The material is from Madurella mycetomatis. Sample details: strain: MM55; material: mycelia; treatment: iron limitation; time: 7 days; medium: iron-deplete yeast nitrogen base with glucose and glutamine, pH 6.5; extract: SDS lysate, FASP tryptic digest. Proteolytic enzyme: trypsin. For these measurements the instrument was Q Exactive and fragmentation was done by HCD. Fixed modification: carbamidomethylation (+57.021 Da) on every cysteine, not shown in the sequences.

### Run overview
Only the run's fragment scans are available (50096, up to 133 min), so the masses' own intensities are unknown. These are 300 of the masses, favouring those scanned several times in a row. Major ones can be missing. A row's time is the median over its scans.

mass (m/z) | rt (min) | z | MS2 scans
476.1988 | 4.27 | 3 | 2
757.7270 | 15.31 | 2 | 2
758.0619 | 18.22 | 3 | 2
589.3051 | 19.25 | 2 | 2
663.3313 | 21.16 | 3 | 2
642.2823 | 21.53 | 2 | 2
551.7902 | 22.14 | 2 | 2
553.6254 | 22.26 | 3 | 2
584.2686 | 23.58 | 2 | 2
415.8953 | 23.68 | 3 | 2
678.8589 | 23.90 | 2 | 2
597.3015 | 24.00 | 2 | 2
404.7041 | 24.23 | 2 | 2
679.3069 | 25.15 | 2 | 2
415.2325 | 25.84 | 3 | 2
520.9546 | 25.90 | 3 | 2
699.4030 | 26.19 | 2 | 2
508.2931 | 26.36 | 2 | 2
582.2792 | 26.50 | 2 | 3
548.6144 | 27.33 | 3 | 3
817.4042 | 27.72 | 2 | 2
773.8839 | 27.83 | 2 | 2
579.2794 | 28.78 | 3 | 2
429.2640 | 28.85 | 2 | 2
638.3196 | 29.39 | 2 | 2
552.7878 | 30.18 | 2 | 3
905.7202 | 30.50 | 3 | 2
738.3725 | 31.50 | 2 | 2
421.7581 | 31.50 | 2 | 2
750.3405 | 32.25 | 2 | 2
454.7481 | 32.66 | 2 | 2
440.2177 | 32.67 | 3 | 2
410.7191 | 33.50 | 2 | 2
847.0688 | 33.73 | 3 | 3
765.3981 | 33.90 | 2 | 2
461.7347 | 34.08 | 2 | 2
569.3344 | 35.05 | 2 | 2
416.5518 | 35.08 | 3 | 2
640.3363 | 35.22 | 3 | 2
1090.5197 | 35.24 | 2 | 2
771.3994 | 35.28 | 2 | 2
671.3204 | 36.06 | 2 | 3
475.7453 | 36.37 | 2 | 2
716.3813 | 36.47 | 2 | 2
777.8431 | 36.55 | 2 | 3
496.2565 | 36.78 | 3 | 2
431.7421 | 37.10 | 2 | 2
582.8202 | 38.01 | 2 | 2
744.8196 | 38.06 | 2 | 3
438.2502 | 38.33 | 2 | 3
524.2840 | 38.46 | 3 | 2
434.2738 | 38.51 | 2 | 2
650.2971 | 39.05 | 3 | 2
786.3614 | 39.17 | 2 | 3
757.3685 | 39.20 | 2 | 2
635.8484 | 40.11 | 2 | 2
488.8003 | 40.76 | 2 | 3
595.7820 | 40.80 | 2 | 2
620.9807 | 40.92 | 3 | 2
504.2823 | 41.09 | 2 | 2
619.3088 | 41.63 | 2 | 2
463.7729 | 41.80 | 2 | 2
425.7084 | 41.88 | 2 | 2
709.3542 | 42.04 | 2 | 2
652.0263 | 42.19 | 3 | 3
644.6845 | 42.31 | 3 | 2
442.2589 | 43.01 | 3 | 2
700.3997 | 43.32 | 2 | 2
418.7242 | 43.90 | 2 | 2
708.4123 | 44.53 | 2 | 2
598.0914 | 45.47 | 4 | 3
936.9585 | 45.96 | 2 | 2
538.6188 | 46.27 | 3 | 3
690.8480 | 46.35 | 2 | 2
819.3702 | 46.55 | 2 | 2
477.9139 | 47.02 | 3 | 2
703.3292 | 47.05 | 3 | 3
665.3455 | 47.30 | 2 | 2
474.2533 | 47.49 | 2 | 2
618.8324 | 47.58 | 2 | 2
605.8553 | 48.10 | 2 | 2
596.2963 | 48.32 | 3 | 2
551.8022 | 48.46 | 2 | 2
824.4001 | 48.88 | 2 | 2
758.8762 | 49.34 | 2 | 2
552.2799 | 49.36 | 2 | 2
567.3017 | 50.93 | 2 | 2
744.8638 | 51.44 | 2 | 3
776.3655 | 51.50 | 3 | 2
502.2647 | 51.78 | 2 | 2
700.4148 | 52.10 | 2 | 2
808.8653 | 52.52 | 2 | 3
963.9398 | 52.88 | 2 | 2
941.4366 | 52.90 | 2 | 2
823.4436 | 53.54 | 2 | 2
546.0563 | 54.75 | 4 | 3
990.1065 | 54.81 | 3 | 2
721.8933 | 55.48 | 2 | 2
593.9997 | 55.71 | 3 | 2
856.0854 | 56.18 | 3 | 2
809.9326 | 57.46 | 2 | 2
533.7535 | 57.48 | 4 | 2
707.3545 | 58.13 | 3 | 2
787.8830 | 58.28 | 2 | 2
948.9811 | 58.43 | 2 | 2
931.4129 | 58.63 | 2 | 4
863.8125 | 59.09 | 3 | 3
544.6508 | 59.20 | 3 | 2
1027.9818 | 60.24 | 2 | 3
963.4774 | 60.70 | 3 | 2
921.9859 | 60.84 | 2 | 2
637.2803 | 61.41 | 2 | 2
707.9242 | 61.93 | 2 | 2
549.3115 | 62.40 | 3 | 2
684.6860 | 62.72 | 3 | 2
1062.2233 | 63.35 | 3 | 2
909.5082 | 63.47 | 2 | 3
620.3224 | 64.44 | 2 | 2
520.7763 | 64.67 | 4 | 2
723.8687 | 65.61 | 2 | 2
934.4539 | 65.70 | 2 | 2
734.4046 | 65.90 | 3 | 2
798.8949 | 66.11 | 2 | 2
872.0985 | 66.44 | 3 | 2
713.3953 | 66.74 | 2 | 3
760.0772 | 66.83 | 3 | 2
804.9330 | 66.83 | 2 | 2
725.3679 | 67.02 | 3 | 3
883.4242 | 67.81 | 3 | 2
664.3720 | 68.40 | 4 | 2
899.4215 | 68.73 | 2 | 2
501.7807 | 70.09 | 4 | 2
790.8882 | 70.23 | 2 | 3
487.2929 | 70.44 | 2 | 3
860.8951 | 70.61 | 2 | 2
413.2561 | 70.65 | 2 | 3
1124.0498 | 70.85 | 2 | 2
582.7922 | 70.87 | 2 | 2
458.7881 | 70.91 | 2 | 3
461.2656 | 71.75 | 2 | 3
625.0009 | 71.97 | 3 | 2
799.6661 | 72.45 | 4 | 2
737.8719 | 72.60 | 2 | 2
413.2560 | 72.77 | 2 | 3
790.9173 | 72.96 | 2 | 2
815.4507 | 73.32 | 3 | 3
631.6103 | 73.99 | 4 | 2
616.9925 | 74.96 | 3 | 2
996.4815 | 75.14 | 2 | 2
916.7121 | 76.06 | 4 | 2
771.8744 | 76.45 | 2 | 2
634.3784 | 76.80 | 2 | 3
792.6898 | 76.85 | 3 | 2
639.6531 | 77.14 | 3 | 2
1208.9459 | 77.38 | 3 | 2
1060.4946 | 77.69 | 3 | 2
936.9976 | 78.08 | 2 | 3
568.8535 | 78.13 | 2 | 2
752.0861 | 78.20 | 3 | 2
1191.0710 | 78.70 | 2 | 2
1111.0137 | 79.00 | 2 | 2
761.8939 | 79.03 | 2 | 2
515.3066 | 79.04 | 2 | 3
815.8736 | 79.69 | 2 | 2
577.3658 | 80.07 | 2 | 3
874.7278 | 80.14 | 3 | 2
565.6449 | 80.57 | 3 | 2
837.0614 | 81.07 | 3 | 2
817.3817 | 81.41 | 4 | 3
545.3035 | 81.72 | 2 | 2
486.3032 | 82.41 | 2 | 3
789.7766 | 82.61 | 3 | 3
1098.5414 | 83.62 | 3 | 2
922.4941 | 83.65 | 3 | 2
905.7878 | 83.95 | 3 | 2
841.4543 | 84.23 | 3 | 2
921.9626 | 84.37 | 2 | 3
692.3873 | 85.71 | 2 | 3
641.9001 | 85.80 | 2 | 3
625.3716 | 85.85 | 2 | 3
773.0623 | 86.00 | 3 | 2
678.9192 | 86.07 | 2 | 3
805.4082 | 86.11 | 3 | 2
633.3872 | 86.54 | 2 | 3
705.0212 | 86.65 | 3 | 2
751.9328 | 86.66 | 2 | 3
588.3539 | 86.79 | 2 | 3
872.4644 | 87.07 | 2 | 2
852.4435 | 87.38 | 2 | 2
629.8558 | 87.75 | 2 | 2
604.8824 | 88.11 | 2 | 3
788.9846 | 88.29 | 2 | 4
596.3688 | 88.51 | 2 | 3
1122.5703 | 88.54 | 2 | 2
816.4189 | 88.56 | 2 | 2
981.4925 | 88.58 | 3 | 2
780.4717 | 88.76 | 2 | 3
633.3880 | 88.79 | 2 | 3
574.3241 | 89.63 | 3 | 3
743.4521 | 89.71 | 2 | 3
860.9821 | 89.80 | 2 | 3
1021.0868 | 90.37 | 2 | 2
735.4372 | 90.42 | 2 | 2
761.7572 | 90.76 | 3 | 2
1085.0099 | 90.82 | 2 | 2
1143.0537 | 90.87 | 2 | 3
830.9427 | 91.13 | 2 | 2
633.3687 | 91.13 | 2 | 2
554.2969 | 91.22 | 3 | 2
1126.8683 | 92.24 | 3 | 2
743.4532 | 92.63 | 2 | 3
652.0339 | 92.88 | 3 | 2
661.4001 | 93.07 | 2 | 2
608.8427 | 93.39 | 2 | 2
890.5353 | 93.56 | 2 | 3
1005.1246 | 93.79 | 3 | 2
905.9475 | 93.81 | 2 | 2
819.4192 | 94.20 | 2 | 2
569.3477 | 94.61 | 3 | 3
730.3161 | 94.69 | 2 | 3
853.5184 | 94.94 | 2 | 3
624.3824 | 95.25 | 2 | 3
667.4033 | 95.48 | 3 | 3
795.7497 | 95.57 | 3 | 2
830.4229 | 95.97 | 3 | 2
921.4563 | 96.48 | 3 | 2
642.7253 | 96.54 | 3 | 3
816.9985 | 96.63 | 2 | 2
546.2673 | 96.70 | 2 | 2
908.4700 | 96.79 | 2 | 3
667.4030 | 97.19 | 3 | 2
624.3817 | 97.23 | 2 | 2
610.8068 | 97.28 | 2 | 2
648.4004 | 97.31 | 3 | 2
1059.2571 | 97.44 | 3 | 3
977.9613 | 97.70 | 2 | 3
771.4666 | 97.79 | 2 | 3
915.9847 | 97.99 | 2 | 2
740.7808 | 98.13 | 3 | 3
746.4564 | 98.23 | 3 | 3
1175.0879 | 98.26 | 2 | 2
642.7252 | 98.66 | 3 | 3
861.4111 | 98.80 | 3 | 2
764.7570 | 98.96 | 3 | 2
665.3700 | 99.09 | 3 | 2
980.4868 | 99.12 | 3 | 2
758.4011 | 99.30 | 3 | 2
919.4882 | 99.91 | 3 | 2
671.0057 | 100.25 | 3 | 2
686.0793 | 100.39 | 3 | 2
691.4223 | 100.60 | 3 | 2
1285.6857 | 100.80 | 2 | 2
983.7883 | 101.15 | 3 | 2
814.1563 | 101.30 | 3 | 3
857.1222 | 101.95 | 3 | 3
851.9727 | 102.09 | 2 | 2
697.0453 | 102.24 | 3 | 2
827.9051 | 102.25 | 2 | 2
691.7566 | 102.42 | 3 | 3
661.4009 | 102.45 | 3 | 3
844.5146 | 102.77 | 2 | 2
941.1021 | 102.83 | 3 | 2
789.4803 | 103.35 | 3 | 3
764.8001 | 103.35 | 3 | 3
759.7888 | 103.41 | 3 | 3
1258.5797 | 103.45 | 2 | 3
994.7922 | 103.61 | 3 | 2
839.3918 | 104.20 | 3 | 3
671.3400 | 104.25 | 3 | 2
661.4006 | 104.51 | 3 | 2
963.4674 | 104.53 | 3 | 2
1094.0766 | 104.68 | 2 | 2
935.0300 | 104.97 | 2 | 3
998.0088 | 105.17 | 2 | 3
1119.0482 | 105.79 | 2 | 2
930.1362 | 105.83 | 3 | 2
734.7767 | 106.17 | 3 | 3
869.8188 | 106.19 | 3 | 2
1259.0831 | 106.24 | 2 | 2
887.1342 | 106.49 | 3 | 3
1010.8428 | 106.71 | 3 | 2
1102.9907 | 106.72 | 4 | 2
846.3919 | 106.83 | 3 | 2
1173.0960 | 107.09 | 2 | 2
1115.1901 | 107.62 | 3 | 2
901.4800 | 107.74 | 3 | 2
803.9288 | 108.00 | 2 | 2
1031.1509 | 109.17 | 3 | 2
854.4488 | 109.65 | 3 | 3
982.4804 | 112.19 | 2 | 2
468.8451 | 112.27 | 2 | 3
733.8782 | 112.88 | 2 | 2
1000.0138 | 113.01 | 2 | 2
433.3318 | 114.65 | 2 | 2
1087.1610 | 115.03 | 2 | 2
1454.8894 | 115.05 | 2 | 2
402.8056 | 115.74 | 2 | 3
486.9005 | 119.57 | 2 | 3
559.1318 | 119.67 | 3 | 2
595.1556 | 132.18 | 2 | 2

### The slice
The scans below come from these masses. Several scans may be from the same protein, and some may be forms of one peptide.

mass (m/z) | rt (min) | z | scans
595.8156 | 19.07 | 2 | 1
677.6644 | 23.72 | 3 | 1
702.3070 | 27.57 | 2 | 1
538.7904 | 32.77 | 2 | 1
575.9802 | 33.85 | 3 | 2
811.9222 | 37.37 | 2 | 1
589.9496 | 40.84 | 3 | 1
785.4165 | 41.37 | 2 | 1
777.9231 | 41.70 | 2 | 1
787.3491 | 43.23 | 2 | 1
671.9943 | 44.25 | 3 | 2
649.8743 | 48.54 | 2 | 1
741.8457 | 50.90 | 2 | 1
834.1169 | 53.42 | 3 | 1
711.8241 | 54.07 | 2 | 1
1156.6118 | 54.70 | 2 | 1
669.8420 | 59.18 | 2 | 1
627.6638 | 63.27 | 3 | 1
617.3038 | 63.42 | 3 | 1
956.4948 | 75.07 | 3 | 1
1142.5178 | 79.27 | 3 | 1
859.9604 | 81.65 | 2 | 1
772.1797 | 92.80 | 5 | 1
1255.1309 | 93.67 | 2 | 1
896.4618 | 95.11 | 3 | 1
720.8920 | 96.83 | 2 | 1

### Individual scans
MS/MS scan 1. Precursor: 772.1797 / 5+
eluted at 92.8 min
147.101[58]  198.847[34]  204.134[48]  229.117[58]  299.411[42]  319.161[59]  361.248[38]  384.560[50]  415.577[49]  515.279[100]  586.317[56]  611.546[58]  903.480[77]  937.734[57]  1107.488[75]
Candidate: DITDILKDESSHAHSEAAYEVLDDSLVGFLAPVN(+0.98)GK
Posterior probability: 60%
Competing matches: something unlisted (prob. 40%)
Protein: Ceramide very long chain fatty acid hydroxylase (MMYC01_201202, A0A175VR91), if the peptide is right
Assignments: 204.134 y2; 229.117 b2; 319.161 y3; 515.279 y5; 586.317 y6; 903.480 y9

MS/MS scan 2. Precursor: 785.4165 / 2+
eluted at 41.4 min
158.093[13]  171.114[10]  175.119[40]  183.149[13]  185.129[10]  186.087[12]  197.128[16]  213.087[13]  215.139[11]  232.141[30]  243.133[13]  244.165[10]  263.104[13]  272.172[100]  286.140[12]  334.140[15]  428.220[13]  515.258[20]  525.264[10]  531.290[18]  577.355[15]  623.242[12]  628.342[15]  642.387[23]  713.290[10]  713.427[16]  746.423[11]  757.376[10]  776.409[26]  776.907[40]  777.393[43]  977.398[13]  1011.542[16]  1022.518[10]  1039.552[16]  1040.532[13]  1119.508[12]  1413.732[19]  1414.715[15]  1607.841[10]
Candidate: RPIEETLAEIGEGR
Posterior probability: 90%
Protein: Mitochondrial import inner membrane translocase subunit Tim17 (MMYC01_206182, A0A175VYB7)
Assignments: 158.093 y1-NH3; 175.119 y1; 232.141 y2; 531.290 y5; 776.409 prec-H2O^2; 776.907 prec-NH3^2; 1022.518 b9-NH3; 1039.552 b9; 1413.732 y13

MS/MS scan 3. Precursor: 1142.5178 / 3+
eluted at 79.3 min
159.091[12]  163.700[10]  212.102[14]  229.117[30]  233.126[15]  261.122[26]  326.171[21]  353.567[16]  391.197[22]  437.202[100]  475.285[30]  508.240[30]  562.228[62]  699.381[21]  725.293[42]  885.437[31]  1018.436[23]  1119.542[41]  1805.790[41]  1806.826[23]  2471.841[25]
Candidate: EPLDASAPYWDYVIGNEGEAEAYADSHGLGTK
Posterior probability: 60%
Competing matches: something unlisted (prob. 40%)
Protein: Adenosine kinase (MMYC01_202459, A0A175WA80), if the peptide is right
Assignments: 159.091 Imm-W; 229.117 internal-LD; 233.126 internal-PY-CO; 261.122 internal-PY; 326.171 internal-PLD; 437.202 b4-H2O; 475.285 y5; 508.240 b5-H2O; 562.228 internal-PYWD; 699.381 y7; 725.293 internal-PYWDY; 885.437 y9; 1119.542 y11; 1805.790 y18

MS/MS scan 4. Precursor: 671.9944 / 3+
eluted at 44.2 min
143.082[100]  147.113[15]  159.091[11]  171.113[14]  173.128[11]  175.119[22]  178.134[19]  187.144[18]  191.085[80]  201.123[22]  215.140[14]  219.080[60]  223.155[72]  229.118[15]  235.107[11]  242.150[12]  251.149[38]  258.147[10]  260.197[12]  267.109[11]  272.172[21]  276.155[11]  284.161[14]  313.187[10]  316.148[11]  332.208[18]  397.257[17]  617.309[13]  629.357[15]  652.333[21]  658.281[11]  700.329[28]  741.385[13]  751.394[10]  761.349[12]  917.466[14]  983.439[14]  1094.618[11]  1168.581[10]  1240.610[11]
Candidate: SMVTDLGAANHYDLEHLK
Posterior probability: 90%
Protein: Adenosine kinase (MMYC01_202459, A0A175WA80)
Assignments: 147.113 y1; 191.085 a2; 219.080 b2; 242.150 internal-LGA; 260.197 y2; 313.187 internal-LGAA; 316.148 internal-VTD; 397.257 y3; 917.466 y7; 1168.581 y9

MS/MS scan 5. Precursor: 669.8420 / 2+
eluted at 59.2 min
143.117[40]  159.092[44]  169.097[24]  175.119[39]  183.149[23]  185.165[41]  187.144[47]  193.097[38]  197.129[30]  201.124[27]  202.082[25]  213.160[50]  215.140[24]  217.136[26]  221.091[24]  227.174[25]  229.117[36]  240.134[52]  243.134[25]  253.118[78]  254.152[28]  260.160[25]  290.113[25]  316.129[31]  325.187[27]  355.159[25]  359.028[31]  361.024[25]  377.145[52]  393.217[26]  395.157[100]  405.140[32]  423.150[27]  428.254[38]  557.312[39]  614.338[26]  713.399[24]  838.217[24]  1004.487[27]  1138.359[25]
Candidate: no confident match

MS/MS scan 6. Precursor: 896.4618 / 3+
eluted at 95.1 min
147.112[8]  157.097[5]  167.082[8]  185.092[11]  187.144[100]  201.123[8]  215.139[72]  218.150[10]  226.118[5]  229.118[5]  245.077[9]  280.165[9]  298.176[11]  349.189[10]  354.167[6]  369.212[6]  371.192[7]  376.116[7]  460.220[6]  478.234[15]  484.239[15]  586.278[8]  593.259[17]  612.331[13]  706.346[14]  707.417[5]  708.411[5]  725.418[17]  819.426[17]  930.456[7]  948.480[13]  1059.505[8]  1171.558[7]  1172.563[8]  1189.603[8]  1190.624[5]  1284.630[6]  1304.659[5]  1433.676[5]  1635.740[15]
Candidate: TLIPSLADKISDEDLQELLDEMAK
Posterior probability: 99%
Protein: DNA-directed RNA polymerase II subunit rpb4 (MMYC01_201024, A0A175WF54)
Assignments: 147.112 y1; 157.097 internal-PS-CO; 167.082 internal-PS-H2O; 185.092 internal-PS; 187.144 a2; 201.123 y2-NH3; 215.139 b2; 218.150 y2; 229.118 internal-DL; 245.077 internal-DE; 280.165 internal-IPS-H2O; 298.176 internal-IPS; 349.189 y3; 369.212 internal-PSLA; 371.192 internal-LQE; 376.116 internal-DEM; 460.220 y4-H2O; 478.234 y4; 484.239 internal-PSLAD; 593.259 y5; 612.331 internal-PSLADK; 706.346 y6; 819.426 y7; 930.456 y8-H2O; 948.480 y8; 1059.505 y9-NH3; 1171.558 y21-H2O^2; 1172.563 y10-NH3; 1189.603 y10; 1304.659 y11; 1433.676 y12; 1635.740 y14

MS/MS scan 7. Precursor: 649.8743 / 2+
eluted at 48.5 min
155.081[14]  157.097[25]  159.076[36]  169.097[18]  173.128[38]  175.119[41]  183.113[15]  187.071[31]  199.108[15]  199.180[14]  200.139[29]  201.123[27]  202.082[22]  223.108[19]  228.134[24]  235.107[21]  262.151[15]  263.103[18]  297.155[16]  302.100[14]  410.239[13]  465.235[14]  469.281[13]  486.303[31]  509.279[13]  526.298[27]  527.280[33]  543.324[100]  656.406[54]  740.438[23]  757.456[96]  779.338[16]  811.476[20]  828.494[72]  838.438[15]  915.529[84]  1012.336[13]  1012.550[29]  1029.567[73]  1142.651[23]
Candidate: TVTSVAGLLPGGAR
Posterior probability: 60%
Competing matches: TPGWRVRAVTR (prob. 5%); something unlisted (prob. 35%)
Different peptides fit this precursor.
Protein: Octanoyltransferase (MMYC01_206193, A0A175W106), if the peptide is right
Assignments (first sequence): 173.128 a2; 175.119 y1; 183.113 b2-H2O; 201.123 b2; 740.438 y8; 811.476 y9

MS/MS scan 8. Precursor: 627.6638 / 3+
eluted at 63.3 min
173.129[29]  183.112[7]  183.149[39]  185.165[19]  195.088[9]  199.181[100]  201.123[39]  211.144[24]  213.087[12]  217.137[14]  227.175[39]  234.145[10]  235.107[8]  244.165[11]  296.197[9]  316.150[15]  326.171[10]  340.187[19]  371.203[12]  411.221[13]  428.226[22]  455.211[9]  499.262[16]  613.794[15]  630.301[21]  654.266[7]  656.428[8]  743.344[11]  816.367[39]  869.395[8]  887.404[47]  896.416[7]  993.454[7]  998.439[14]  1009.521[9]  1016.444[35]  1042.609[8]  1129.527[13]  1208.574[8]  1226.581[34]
Candidate: LIISLDPLEAGEMAGHSK
Posterior probability: 99%
Protein: Long chain acyl-CoA synthetase 7, peroxisomal (MMYC01_201421, A0A175WC15)
Assignments: 173.129 internal-IS-CO; 183.112 internal-IS-H2O; 183.149 internal-PL-CO; 195.088 internal-GH; 199.181 a2; 201.123 internal-IS; 211.144 internal-PL; 213.087 internal-DP; 227.175 b2; 234.145 y2; 316.150 internal-SLD; 326.171 internal-LDP; 340.187 internal-PLE; 371.203 y3; 411.221 internal-PLEA; 428.226 y4; 455.211 internal-DPLE; 499.262 y5; 613.794 y12^2; 630.301 y6; 816.367 y8; 869.395 y9-H2O; 887.404 y9; 998.439 y10-H2O; 1016.444 y10; 1129.527 y11; 1208.574 y12-H2O; 1226.581 y12

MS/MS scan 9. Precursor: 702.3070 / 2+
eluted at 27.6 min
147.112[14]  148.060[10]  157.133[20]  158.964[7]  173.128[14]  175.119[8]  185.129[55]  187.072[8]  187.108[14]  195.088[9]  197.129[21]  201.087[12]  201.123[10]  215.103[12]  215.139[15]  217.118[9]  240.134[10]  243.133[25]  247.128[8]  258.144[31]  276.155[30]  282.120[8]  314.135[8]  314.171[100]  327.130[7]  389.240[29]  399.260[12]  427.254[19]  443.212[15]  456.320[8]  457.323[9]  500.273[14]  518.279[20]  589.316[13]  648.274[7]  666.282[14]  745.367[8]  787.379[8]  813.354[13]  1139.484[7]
Candidate: no confident match

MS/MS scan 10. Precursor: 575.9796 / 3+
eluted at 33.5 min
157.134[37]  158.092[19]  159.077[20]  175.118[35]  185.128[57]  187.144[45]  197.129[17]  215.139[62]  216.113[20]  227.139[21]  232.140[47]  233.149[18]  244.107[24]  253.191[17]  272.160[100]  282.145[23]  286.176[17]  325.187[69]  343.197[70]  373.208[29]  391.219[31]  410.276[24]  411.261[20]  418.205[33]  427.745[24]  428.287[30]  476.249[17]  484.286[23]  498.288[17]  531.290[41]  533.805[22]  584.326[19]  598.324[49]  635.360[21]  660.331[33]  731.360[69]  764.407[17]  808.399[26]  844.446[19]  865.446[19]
Relative to scan 2, this peptide measures about 156.10 Da heavier. Shared peaks include that scan's y1, y2 and y5.
Candidate: RRPIEETLAEIGEGR
Posterior probability: 99%
Protein: Mitochondrial import inner membrane translocase subunit Tim17 (MMYC01_206182, A0A175VYB7)
Assignments: 158.092 y1-NH3; 175.118 y1; 232.140 y2; 286.176 internal-TLA; 391.219 b6^2; 418.205 y4; 498.288 b8^2; 531.290 y5; 533.805 b9^2; 598.324 b10^2; 635.360 b5-NH3; 660.331 y6; 731.360 y7; 764.407 b6-NH3; 844.446 y8; 865.446 b7-NH3

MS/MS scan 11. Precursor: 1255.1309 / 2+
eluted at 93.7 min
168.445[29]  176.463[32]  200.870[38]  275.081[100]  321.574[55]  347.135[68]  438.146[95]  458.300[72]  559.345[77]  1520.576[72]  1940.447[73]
Candidate: NCYLDIEPFTIDNELLTPTLK
Posterior probability: 60%
Competing matches: something unlisted (prob. 40%)
Protein: Long chain acyl-CoA synthetase 7, peroxisomal (MMYC01_201421, A0A175WC15), if the peptide is right
Assignments: 275.081 b2; 438.146 b3; 458.300 y4; 559.345 y5

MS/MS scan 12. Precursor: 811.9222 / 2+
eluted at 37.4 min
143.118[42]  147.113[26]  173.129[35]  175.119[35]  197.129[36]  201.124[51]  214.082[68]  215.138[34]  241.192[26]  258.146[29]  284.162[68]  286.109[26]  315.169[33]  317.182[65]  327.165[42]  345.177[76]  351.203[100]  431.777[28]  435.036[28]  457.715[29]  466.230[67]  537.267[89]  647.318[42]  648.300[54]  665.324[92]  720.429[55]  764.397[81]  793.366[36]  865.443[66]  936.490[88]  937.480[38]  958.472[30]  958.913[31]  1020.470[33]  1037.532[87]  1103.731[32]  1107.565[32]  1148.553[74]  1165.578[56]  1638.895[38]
Candidate: ISSGIQTATVQADGFK
Posterior probability: 99%
Protein: Long chain acyl-CoA synthetase 7, peroxisomal (MMYC01_201421, A0A175WC15)
Assignments: 147.113 y1; 173.129 a2; 201.124 b2; 258.146 internal-SGI; 317.182 a4; 327.165 b4-H2O; 345.177 b4; 351.203 y3; 466.230 y4; 537.267 y5; 647.318 y6-H2O; 648.300 y6-NH3; 665.324 y6; 764.397 y7; 865.443 y8; 1037.532 y10; 1148.553 y11-NH3; 1165.578 y11

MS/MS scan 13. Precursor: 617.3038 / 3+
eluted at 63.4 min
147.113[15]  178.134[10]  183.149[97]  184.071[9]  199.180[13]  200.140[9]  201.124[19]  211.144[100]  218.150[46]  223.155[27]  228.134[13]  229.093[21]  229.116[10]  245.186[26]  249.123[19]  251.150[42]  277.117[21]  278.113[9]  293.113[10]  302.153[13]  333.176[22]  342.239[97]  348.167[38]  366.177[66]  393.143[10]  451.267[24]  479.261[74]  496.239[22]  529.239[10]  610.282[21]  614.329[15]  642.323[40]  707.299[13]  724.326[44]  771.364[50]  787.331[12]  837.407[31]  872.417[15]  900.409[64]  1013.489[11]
Candidate: HLDIYEELLNNYDAK
Posterior probability: 99%
Protein: Adenosine kinase (MMYC01_202459, A0A175WA80)
Assignments: 147.113 y1; 200.140 y2-H2O; 201.124 y2-NH3; 218.150 y2; 223.155 a2; 228.134 internal-LN; 229.093 internal-NN; 229.116 internal-LD; 251.150 b2; 278.113 internal-NY; 293.113 internal-YE; 333.176 y3; 348.167 b3-H2O; 366.177 b3; 393.143 internal-NYD; 451.267 a4; 479.261 b4; 496.239 y4; 610.282 y5; 614.329 a5; 642.323 b5; 707.299 y6-NH3; 724.326 y6; 771.364 b6; 837.407 y7; 872.417 a7; 900.409 b7; 1013.489 b8

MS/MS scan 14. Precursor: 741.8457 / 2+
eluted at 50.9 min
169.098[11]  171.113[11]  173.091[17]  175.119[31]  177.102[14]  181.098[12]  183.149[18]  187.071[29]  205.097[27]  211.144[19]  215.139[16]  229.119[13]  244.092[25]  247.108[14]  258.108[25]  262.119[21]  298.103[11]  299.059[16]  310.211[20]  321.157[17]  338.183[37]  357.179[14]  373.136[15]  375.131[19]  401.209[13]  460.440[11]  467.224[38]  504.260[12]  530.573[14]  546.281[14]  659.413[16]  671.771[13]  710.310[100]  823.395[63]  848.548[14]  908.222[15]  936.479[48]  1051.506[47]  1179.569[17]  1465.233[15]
Candidate: ATMQDLIGADEYR
Posterior probability: 99%
Protein: 50S ribosomal protein L1 (MMYC01_207274, A0A175VZ97)
Assignments: 171.113 internal-IG; 173.091 b2; 175.119 y1; 187.071 internal-AD; 229.119 internal-DL; 244.092 internal-QD; 321.157 y2-NH3; 338.183 y2; 357.179 internal-QDL; 373.136 internal-GADE; 375.131 internal-MQD; 467.224 y3; 710.310 y6; 823.395 y7; 936.479 y8; 1051.506 y9; 1179.569 y10

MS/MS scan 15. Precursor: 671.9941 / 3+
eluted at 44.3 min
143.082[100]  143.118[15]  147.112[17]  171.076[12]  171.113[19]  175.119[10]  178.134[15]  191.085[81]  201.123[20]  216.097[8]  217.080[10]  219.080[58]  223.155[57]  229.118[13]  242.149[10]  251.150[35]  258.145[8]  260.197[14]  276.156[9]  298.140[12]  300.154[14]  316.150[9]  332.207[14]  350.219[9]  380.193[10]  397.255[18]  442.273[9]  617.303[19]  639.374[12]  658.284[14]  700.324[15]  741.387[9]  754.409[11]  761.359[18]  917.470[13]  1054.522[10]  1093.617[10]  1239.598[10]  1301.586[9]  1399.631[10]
The same precursor as scan 4 and at about the same time. Shared peaks include that scan's b2, y1, y2, y3 and y7.
Candidate: SMVTDLGAANHYDLEHLK
Posterior probability: 99%
Protein: Adenosine kinase (MMYC01_202459, A0A175WA80)
Assignments: 147.112 y1; 191.085 a2; 219.080 b2; 242.149 internal-LGA; 260.197 y2; 298.140 internal-VTD-H2O; 316.150 internal-VTD; 380.193 internal-LEH; 397.255 y3; 639.374 y5; 754.409 y6; 917.470 y7; 1054.522 y8; 1239.598 y10

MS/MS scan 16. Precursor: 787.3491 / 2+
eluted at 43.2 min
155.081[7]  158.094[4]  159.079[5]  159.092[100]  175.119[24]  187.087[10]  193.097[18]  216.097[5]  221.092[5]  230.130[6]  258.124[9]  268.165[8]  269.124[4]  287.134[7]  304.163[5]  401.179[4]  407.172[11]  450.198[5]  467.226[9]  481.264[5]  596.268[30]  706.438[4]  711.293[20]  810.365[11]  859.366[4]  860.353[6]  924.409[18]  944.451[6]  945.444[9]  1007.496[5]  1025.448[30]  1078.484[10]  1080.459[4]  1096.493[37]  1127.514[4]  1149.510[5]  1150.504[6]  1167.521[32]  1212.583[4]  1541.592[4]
Candidate: GYWAATNVDEYER
Posterior probability: 99%
Protein: Mitochondrial import inner membrane translocase subunit Tim17 (MMYC01_206182, A0A175VYB7)
Assignments: 158.094 y1-NH3; 159.092 Imm-W; 175.119 y1; 193.097 a2; 216.097 internal-TN; 221.092 b2; 230.130 internal-WA-CO; 258.124 internal-WA; 287.134 y2-NH3; 304.163 y2; 407.172 b3; 450.198 y3-NH3; 467.226 y3; 596.268 y4; 711.293 y5; 810.365 y6; 924.409 y7; 1025.448 y8; 1078.484 y9-H2O; 1096.493 y9; 1149.510 y10-H2O; 1150.504 y10-NH3; 1167.521 y10

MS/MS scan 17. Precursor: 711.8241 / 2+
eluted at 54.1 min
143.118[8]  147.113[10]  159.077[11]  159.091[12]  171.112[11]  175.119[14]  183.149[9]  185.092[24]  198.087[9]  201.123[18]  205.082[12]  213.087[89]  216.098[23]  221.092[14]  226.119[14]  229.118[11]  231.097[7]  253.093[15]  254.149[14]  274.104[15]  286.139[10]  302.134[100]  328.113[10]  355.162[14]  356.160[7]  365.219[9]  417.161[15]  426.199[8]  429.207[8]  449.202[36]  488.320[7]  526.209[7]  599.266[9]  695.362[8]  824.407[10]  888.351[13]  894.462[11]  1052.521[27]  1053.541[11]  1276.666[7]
Candidate: YGIDINTASADPDA
Posterior probability: 85%
Competing matches: something unlisted (prob. 15%)
Protein: Mitochondrial import inner membrane translocase subunit Tim17 (MMYC01_206182, A0A175VYB7)
Assignments: 205.082 y2; 221.092 b2; 274.104 internal-SAD; 286.139 internal-GID; 302.134 y3; 328.113 internal-DPD; 417.161 y4; 449.202 b4

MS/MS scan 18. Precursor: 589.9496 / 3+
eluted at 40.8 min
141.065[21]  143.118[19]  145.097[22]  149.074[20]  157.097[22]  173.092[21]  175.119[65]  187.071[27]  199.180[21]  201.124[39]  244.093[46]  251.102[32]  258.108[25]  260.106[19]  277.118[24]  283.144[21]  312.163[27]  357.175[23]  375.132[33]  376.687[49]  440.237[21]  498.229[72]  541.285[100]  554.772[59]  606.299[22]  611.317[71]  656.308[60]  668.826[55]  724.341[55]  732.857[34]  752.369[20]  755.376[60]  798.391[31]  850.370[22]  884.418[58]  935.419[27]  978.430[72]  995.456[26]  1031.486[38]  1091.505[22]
Compared with scan 14, the neutral mass is about 285.15 Da heavier. Recurring here: scan 14's b2 and y1. Shifted by that mass: scan 14's y3 to 752.369 (y5 here), y6 to 995.456 (y8 here).
Candidate: ATMQDLIGADEYRER
Posterior probability: 99%
Protein: 50S ribosomal protein L1 (MMYC01_207274, A0A175VZ97)
Assignments: 145.097 a2; 173.092 b2; 175.119 y1; 187.071 internal-AD; 244.093 internal-QD; 260.106 internal-MQ; 312.163 y4^2; 357.175 internal-QDL; 375.132 internal-MQD; 376.687 y5^2; 498.229 y8^2; 554.772 y9^2; 606.299 y4-NH3; 611.317 y10^2; 668.826 y11^2; 752.369 y5; 755.376 b7-H2O; 850.370 y6-NH3; 884.418 b9-NH3; 978.430 y8-NH3; 995.456 y8; 1091.505 y9-NH3

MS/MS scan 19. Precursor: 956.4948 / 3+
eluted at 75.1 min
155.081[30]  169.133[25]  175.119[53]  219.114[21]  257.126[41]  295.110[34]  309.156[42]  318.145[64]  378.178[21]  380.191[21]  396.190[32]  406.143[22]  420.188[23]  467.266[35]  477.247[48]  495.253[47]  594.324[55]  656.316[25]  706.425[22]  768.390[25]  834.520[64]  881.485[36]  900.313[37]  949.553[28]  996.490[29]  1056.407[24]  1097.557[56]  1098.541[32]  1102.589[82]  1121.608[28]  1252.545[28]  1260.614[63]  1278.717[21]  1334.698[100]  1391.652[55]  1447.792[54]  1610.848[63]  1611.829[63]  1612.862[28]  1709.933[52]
Candidate: GAQYMLPPNSVVYLGGVGDDKYAAILR
Posterior probability: 90%
Protein: Adenosine kinase (MMYC01_202459, A0A175WA80)
Assignments: 175.119 y1; 257.126 b3; 309.156 internal-PPN; 396.190 internal-PPNS; 420.188 b4; 495.253 internal-PPNSV; 594.324 internal-PPNSVV; 706.425 y6; 834.520 y7; 949.553 y8; 1102.589 y21^2; 1121.608 y10; 1334.698 y13; 1447.792 y14; 1610.848 y15; 1709.933 y16

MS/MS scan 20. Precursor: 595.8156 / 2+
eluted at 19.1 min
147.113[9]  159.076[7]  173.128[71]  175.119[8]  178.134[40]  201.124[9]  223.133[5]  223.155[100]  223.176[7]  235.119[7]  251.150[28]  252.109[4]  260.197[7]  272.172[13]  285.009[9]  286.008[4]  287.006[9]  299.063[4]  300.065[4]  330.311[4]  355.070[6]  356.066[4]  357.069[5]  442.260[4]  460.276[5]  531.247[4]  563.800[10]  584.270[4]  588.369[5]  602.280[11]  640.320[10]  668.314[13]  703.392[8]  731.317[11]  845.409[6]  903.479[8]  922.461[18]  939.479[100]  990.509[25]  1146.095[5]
Candidate: TVSAEDKAELK
Posterior probability: 90%
Protein: Long chain acyl-CoA synthetase 7, peroxisomal (MMYC01_201421, A0A175WC15)
Assignments: 147.113 y1; 173.128 a2; 201.124 b2; 260.197 y2; 442.260 y4-H2O; 460.276 y4; 588.369 y5; 703.392 y6; 903.479 y8; 990.509 y9

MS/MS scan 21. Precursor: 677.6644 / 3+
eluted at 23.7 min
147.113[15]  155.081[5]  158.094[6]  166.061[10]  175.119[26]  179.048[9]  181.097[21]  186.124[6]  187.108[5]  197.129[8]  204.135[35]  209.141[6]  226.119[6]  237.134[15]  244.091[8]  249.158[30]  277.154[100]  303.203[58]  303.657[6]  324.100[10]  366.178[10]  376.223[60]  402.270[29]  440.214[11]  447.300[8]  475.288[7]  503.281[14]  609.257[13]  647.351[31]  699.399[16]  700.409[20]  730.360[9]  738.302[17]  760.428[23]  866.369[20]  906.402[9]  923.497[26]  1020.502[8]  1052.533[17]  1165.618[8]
Candidate: VHENEEQIEYLTNEKR
Posterior probability: 99%
Protein: M protein, serotype 2.1 (MMYC01_205613, A0A175W0T0)
Assignments: 158.094 y1-NH3; 175.119 y1; 209.141 a2; 237.134 b2; 366.178 b3; 609.257 b5; 647.351 y5; 738.302 b6; 760.428 y6; 866.369 b7; 923.497 y7; 1052.533 y8; 1165.618 y9

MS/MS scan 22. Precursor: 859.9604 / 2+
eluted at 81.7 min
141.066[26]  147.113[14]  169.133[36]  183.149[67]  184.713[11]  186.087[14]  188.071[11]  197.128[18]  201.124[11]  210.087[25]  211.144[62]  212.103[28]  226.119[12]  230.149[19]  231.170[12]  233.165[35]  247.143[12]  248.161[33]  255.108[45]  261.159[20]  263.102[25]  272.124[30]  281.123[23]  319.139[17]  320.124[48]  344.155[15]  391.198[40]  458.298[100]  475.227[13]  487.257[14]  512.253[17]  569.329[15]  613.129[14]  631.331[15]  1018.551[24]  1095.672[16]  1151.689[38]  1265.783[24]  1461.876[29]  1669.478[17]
Candidate: GGASAPLFGNFLEPLTK
Posterior probability: 90%
Protein: Ceramide very long chain fatty acid hydroxylase (MMYC01_201202, A0A175VR91)
Assignments: 147.113 y1; 186.087 b3; 230.149 y2-H2O; 248.161 y2; 255.108 b4-H2O; 319.139 internal-FGN; 344.155 b5; 458.298 y4; 487.257 internal-FLEP; 569.329 y5-H2O; 1018.551 y9

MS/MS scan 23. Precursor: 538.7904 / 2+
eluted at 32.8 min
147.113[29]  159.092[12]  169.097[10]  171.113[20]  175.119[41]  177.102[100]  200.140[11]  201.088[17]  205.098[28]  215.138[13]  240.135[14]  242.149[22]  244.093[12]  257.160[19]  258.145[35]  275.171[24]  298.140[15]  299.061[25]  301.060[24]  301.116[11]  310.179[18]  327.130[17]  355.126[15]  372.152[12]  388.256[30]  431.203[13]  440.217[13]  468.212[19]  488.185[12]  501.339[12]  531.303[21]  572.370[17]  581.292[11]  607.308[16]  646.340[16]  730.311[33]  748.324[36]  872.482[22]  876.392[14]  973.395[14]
Candidate: GFGNEALLQK
Posterior probability: 99%
Protein: Adenosine kinase (MMYC01_202459, A0A175WA80)
Assignments: 147.113 y1; 177.102 a2; 205.098 b2; 257.160 y2-H2O; 258.145 y2-NH3; 275.171 y2; 301.116 internal-GNE; 372.152 internal-GNEA; 388.256 y3; 501.339 y4; 572.370 y5; 872.482 y8

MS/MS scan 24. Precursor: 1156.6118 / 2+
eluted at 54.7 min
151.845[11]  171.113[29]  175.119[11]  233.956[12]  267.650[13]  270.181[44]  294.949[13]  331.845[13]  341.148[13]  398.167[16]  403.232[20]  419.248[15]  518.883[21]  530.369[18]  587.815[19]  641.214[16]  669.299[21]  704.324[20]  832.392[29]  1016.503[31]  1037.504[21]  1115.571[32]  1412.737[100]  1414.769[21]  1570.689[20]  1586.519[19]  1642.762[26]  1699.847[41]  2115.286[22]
Candidate: VAVITQGTEPTVVAIQGEDEVR isolated at M+1
Posterior probability: 90%
Protein: Adenosine kinase (MMYC01_202459, A0A175WA80)
Assignments: 171.113 b2; 175.119 y1; 270.181 b3; 403.232 y3; 704.324 y6; 832.392 y7; 1016.503 y9; 1115.571 y10; 1412.737 y13; 1699.847 y16

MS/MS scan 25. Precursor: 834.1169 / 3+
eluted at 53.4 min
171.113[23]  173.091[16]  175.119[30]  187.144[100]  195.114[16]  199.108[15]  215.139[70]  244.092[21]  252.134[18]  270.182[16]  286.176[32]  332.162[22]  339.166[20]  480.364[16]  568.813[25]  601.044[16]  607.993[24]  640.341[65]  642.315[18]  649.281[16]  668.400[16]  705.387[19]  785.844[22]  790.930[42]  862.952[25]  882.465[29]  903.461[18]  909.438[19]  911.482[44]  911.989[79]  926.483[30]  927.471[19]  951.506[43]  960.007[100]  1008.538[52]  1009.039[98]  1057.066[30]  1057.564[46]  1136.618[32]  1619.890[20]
Candidate: TLATPPPPGSPYALPIPGTERPNR isolated at M+1
Posterior probability: 99%
Protein: Long chain acyl-CoA synthetase 7, peroxisomal (MMYC01_201421, A0A175WC15)
Assignments: 171.113 internal-TP-CO; 173.091 internal-AT; 175.119 y1; 187.144 a2; 195.114 internal-PP; 199.108 internal-TP; 215.139 b2; 252.134 internal-PPG; 286.176 b3; 332.162 internal-PYA; 339.166 internal-PPGS; 568.813 y10^2; 790.930 y14^2; 862.952 y16^2; 911.482 y17^2; 911.989 y17^2 M+1; 926.483 y8; 951.506 y18-NH3^2; 960.007 y18^2; 1008.538 y19^2; 1009.039 y19^2 M+1; 1057.066 y20^2; 1057.564 b21^2; 1136.618 y10

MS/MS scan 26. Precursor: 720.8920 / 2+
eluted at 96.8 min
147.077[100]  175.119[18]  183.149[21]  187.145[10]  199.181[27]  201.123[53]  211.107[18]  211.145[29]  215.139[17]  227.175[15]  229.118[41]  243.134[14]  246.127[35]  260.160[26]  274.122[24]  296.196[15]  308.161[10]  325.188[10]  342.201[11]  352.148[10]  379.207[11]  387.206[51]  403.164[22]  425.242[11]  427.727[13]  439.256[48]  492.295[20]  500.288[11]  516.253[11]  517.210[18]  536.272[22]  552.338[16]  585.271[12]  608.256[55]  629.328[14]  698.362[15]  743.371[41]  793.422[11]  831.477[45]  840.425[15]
Candidate: LLCLENPLLDIQ
Posterior probability: 99%
Protein: Adenosine kinase (MMYC01_202459, A0A175WA80)
Assignments: 147.077 y1; 199.181 a2; 227.175 b2; 243.134 y2-NH3; 260.160 y2; 325.188 internal-NPL; 342.201 internal-LLD; 387.206 b3; 403.164 internal-CLE; 439.256 internal-PLLD; 500.288 b4; 517.210 internal-CLEN; 552.338 internal-PLLDI; 629.328 b5; 743.371 b6; 840.425 b7

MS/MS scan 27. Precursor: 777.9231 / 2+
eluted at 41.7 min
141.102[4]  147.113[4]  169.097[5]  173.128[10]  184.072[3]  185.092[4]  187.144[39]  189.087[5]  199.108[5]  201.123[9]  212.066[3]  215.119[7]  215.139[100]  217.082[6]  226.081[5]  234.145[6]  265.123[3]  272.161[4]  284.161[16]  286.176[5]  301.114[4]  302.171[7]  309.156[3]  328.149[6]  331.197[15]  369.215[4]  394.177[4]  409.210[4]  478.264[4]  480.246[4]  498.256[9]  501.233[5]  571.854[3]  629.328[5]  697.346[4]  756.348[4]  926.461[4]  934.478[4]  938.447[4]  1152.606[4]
Candidate: no reliable match

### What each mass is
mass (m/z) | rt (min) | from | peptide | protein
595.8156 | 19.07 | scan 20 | TVSAEDKAELK | Long chain acyl-CoA synthetase 7, peroxisomal (A0A175WC15)
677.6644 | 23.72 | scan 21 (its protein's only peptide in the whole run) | VHENEEQIEYLTNEKR | M protein, serotype 2.1 (A0A175W0T0) (rests on one peptide)
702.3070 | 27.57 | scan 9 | unknown | -
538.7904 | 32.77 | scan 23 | GFGNEALLQK | Adenosine kinase (A0A175WA80)
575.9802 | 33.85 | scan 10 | RRPIEETLAEIGEGR | Mitochondrial import inner membrane translocase subunit Tim17 (A0A175VYB7)
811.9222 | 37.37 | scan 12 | ISSGIQTATVQADGFK | Long chain acyl-CoA synthetase 7, peroxisomal (A0A175WC15)
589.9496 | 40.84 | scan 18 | ATMQDLIGADEYRER | 50S ribosomal protein L1 (A0A175VZ97)
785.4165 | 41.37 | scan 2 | RPIEETLAEIGEGR | Mitochondrial import inner membrane translocase subunit Tim17 (A0A175VYB7)
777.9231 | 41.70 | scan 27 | unknown | -
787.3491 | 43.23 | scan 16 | GYWAATNVDEYER | Mitochondrial import inner membrane translocase subunit Tim17 (A0A175VYB7)
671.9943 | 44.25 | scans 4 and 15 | SMVTDLGAANHYDLEHLK | Adenosine kinase (A0A175WA80)
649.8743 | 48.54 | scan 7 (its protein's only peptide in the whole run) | TVTSVAGLLPGGAR (uncertain) | Octanoyltransferase (A0A175W106), if the peptide is right (rests on one peptide)
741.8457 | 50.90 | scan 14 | ATMQDLIGADEYR | 50S ribosomal protein L1 (A0A175VZ97)
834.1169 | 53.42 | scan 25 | TLATPPPPGSPYALPIPGTERPNR isolated at M+1 | Long chain acyl-CoA synthetase 7, peroxisomal (A0A175WC15)
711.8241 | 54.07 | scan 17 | YGIDINTASADPDA | Mitochondrial import inner membrane translocase subunit Tim17 (A0A175VYB7)
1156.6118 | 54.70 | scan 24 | VAVITQGTEPTVVAIQGEDEVR isolated at M+1 | Adenosine kinase (A0A175WA80)
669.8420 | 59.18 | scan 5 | unknown | -
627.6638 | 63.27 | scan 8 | LIISLDPLEAGEMAGHSK | Long chain acyl-CoA synthetase 7, peroxisomal (A0A175WC15)
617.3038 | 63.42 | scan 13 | HLDIYEELLNNYDAK | Adenosine kinase (A0A175WA80)
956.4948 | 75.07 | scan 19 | GAQYMLPPNSVVYLGGVGDDKYAAILR | Adenosine kinase (A0A175WA80)
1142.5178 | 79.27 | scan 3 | EPLDASAPYWDYVIGNEGEAEAYADSHGLGTK (uncertain) | Adenosine kinase (A0A175WA80), if the peptide is right
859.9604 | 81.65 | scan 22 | GGASAPLFGNFLEPLTK | Ceramide very long chain fatty acid hydroxylase (A0A175VR91)
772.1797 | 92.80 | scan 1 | DITDILKDESSHAHSEAAYEVLDDSLVGFLAPVN(+0.98)GK (uncertain) | Ceramide very long chain fatty acid hydroxylase (A0A175VR91), if the peptide is right
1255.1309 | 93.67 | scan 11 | NCYLDIEPFTIDNELLTPTLK (uncertain) | Long chain acyl-CoA synthetase 7, peroxisomal (A0A175WC15), if the peptide is right
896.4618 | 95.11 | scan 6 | TLIPSLADKISDEDLQELLDEMAK | DNA-directed RNA polymerase II subunit rpb4 (A0A175WF54)
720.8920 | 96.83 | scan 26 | LLCLENPLLDIQ | Adenosine kinase (A0A175WA80)

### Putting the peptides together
- Scans 2, 10, 16 and 17: 4 peptides of Mitochondrial import inner membrane translocase subunit Tim17 (MMYC01_206182, A0A175VYB7). These scans cover residues 130-142, 151-165 and 184-197 of its 197 residues.
- Scans 4, 13, 15, 19, 23, 24 and 26: 6 peptides of Adenosine kinase (MMYC01_202459, A0A175WA80). These scans cover residues 9-30, 45-59, 72-98, 131-148 and 258-279 of its 372 residues. Scan 3 may belong here too.
- Scans 8, 12, 20 and 25: 4 peptides of Long chain acyl-CoA synthetase 7, peroxisomal (MMYC01_201421, A0A175WC15). These scans cover residues 14-37, 200-217, 356-371 and 612-622 of its 706 residues. Scan 11 may belong here too.
- Scans 14 and 18: 2 peptides of 50S ribosomal protein L1 (MMYC01_207274, A0A175VZ97). These scans cover residues 209-223 of its 302 residues.